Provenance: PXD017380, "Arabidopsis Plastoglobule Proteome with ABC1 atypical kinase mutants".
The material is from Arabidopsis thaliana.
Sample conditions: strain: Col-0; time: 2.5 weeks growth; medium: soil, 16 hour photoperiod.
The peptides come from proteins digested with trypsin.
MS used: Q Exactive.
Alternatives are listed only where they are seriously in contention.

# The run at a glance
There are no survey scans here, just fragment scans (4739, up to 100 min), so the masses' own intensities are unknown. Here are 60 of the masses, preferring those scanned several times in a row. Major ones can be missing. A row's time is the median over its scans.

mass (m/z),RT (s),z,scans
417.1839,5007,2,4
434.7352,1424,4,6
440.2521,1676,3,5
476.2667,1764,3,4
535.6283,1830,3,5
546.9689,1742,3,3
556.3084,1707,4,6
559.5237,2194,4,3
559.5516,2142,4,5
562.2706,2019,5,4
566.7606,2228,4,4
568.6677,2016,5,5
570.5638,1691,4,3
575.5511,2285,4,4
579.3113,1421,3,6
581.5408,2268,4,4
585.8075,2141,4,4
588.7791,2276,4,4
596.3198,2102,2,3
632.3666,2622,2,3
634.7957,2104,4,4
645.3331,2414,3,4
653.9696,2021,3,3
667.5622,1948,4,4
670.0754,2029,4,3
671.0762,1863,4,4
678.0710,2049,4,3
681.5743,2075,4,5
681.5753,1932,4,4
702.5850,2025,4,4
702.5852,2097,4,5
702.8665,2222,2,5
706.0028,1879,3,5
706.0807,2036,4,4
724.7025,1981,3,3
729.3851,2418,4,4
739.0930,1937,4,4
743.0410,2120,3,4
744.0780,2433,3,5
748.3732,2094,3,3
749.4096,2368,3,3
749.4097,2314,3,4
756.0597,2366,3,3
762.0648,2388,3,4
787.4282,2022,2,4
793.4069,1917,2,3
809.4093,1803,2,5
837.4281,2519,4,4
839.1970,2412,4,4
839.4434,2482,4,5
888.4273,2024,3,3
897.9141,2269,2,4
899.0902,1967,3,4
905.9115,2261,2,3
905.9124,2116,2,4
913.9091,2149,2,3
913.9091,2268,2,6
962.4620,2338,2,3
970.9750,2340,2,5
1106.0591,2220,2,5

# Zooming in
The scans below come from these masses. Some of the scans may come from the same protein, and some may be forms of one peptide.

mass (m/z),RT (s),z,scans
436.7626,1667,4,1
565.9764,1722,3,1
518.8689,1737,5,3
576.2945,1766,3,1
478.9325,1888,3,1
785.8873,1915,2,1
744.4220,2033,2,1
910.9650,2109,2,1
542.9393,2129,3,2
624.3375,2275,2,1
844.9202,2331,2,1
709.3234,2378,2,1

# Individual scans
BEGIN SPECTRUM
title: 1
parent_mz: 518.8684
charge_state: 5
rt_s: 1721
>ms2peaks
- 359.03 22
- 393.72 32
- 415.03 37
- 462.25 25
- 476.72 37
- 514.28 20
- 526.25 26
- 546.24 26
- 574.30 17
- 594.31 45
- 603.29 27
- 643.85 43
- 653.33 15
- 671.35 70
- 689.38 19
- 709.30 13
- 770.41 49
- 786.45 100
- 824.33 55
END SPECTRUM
Peak labels:
  689.38 y7
  786.45 y8
  393.72 y8++
  462.25 y9++
  594.31 y11++
  643.85 y12++
  770.41 y15++
  546.24 b5
  709.30 b6
  824.33 b7
  476.72 b8++
  526.25 b9++
  603.29 b11++
Sequence: HGHVDYDKVPGVVYTHPEVASVGK
How sure: fairly high
Alternatives: n/a
From: Dihydrolipoyl dehydrogenase 1, mitochondrial (LPD1, Q9M5K3)

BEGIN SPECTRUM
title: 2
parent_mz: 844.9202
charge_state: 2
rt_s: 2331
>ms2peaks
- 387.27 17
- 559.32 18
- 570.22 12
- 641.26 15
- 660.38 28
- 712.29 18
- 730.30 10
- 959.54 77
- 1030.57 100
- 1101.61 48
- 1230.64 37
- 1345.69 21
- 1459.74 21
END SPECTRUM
Peak labels:
  387.27 y3
  559.32 y5
  660.38 y6
  959.54 y8
  1030.57 y9
  1101.61 y10
  1230.64 y11
  1345.69 y12
  1459.74 y14
  730.30 b9
  570.22 b7-H2O
  641.26 b8-H2O
  712.29 b9-H2O
Sequence: AGTGGDEAAIWTGDLVR
How sure: high
Alternatives: n/a
From: Peptide chain release factor APG3, chloroplastic (APG3, Q8RX79)

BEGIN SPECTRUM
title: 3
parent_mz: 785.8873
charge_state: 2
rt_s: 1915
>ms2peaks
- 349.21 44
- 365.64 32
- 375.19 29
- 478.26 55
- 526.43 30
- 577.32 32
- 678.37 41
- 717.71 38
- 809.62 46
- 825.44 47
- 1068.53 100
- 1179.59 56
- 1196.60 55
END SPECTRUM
Peak labels:
  349.21 y3
  478.26 y4
  577.32 y5
  678.37 y6
  825.44 y7
  1068.53 y9
  1196.60 y10
  375.19 b4
  1179.59 y10-NH3
Sequence: SSSLQDQFTVETTK
How sure: high
Alternatives: n/a
From: Probable 2-carboxy-D-arabinitol-1-phosphatase (At5g22620, Q9FNJ9)

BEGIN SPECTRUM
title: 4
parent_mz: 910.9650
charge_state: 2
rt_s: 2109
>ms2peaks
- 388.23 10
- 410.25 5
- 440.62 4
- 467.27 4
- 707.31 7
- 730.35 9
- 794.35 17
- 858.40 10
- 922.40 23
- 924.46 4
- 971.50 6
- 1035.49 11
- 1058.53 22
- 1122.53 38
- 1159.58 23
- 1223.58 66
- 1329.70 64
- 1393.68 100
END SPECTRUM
Peak labels:
  388.23 y3
  707.31 y6
  794.35 y7
  922.40 y8
  1035.49 y9
  1122.53 y10
  1223.58 y11
  1393.68 y13
  971.50 y9-CH4SO
  1058.53 y10-CH4SO
  1159.58 y11-CH4SO
  467.27 b6-H2O
Sequence: GLASVGLTSLQSGM[+15.9949]DNVR
How sure: fairly high
Alternatives: n/a
From: Ferredoxin--nitrite reductase, chloroplastic (NIR1, Q39161)

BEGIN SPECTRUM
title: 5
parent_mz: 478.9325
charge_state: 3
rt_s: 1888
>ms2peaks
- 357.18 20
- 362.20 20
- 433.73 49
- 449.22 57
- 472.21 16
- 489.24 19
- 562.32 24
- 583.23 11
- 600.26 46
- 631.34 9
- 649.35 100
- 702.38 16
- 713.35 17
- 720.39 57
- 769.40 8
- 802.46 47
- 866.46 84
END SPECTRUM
Peak labels:
  769.40 y7
  866.46 y8
  433.73 y8++
  357.18 b4
  802.46 y8-CH4SO
Sequence: AIGDVIPGPM[+15.9949]LAHK
How sure: low
Alternatives: n/a
From: Dihydrolipoyl dehydrogenase 1, mitochondrial (LPD1, Q9M5K3) (or a close relative), if the peptide is right

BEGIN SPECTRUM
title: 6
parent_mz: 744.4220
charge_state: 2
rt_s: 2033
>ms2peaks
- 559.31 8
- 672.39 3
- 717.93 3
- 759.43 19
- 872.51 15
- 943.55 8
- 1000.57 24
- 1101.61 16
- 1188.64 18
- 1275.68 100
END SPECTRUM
Peak labels:
  559.31 y5
  672.39 y6
  759.43 y7
  872.51 y8
  943.55 y9
  1000.57 y10
  1101.61 y11
  1188.64 y12
  1275.68 y13
Sequence: IVSSTGALSLSEVPK
How sure: high
Alternatives: n/a
From: Dihydrolipoyl dehydrogenase 1, mitochondrial (LPD1, Q9M5K3)

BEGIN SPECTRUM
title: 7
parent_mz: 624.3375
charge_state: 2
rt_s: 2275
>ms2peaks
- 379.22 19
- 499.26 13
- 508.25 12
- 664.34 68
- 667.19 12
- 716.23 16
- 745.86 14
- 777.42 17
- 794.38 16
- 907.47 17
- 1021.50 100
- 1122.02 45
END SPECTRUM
Peak labels:
  508.25 y4
  664.34 y6
  777.42 y7
  1021.50 y9
Sequence: LIDELGVEGFR
How sure: high
Alternatives: n/a
From: Ferredoxin--nitrite reductase, chloroplastic (NIR1, Q39161)

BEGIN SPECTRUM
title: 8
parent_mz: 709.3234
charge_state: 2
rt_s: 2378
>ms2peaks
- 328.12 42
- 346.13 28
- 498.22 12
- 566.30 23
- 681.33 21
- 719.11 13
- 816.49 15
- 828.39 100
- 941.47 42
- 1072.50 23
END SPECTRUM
Peak labels:
  566.30 y4
  681.33 y5
  828.39 y6
  941.47 y7
  1072.50 y8
  346.13 b3
Sequence: ESEMIFDYDLR
How sure: high
Alternatives: n/a
From: Probable 2-carboxy-D-arabinitol-1-phosphatase (At5g22620, Q9FNJ9)

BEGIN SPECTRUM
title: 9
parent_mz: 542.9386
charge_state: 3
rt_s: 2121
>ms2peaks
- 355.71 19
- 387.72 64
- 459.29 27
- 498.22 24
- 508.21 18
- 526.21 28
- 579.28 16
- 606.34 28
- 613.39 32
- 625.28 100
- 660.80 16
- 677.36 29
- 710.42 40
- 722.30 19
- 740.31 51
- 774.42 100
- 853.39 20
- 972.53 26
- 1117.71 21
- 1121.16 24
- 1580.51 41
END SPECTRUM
Peak labels:
  459.29 y4
  606.34 y5
  677.36 y6
  774.42 y7
  387.72 y7++
  526.21 b5
  625.28 b6
  740.31 b7
  853.39 b8
  710.42 y7-CH4SO
  355.71 y7-CH4SO++
  508.21 b5-H2O
  722.30 b7-H2O
Sequence: VSSVEVDLPAM[+15.9949]LAQK + an aluminium ion in place of three protons (+23.958 Da) (site open)
How sure: fairly high
Alternatives: n/a
From: Dihydrolipoyl dehydrogenase 1, mitochondrial (LPD1, Q9M5K3) (or a close relative)

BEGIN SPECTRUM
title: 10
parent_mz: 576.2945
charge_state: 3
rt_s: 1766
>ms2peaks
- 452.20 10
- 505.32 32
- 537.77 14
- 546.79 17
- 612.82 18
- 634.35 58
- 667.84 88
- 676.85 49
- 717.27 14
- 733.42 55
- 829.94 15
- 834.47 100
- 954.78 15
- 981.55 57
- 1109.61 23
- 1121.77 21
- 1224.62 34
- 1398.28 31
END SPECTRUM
Against scan 3, this peptide measures about 156.10 Da heavier. Moved by the same mass: scan 3's y3 to 505.32 (y4 here), y4 to 634.35 (y5 here), y5 to 733.42 (y6 here), y6 to 834.47 (y7 here), y7 to 981.55 (y8 here).
Peak labels:
  505.32 y4
  634.35 y5
  733.42 y6
  834.47 y7
  981.55 y8
  1109.61 y9
  1224.62 y10
  612.82 y10++
  676.85 y11++
  546.79 y9-NH3++
  667.84 y11-H2O++
Sequence: SSSLQDQFTVETTKR
How sure: high
Alternatives: n/a
From: Probable 2-carboxy-D-arabinitol-1-phosphatase (At5g22620, Q9FNJ9)

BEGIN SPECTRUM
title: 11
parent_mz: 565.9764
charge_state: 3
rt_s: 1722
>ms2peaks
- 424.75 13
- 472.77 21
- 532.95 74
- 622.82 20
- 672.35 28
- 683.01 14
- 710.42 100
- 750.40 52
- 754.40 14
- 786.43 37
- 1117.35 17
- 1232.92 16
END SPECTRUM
Peak labels:
  786.43 y8
  622.82 y11++
  672.35 y12++
  750.40 y14++
  532.95 y15+++
Sequence: VPGVVYTH[+57.0215]PEVASVGK
How sure: low
Alternatives: n/a
From: Dihydrolipoyl dehydrogenase 1, mitochondrial (LPD1, Q9M5K3), if the peptide is right

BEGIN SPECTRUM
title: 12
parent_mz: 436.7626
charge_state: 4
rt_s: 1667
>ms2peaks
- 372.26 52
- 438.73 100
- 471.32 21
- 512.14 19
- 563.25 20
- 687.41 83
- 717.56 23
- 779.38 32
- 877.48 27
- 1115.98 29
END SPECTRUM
Peak labels:
  372.26 y3
  471.32 y4
  687.41 y6
Sequence: KIVSSTGALSLSEVPKK
How sure: low
Alternatives: n/a
From: Dihydrolipoyl dehydrogenase 1, mitochondrial (LPD1, Q9M5K3), if the peptide is right

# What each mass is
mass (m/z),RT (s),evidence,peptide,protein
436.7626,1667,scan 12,KIVSSTGALSLSEVPKK (uncertain),"LPD1, if the peptide is right"
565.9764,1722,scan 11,VPGVVYTH[+57.0215]PEVASVGK (only a guess),"LPD1, if the peptide is right"
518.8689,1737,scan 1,HGHVDYDKVPGVVYTHPEVASVGK,LPD1
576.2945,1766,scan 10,SSSLQDQFTVETTKR,At5g22620
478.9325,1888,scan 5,AIGDVIPGPM[+15.9949]LAHK (only a guess),"LPD1 (or a close relative), if the peptide is right"
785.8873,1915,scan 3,SSSLQDQFTVETTK,At5g22620
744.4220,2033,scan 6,IVSSTGALSLSEVPK,LPD1
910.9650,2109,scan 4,GLASVGLTSLQSGM[+15.9949]DNVR,NIR1
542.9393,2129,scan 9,VSSVEVDLPAM[+15.9949]LAQK + an aluminium ion in place of three protons (+23.958 Da) (site open),LPD1 (or a close relative)
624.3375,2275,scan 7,LIDELGVEGFR,NIR1
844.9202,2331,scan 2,AGTGGDEAAIWTGDLVR,APG3
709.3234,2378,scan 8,ESEMIFDYDLR,At5g22620

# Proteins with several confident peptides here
- Scans 1, 6 and 9: 3 peptides of Dihydrolipoyl dehydrogenase 1, mitochondrial (LPD1, Q9M5K3). These scans cover residues 114-128, 201-215 and 380-403 of its 507 residues. 1 of the peptides could also come from a close relative. Scans 5, 11 and 12 may belong here too.
- Scans 3, 8 and 10: 3 peptides of Probable 2-carboxy-D-arabinitol-1-phosphatase (At5g22620, Q9FNJ9). These scans cover residues 35-49 and 118-128 of its 482 residues.
- Scans 4 and 7: 2 peptides of Ferredoxin--nitrite reductase, chloroplastic (NIR1, Q39161). These scans cover residues 185-202 and 336-346 of its 586 residues.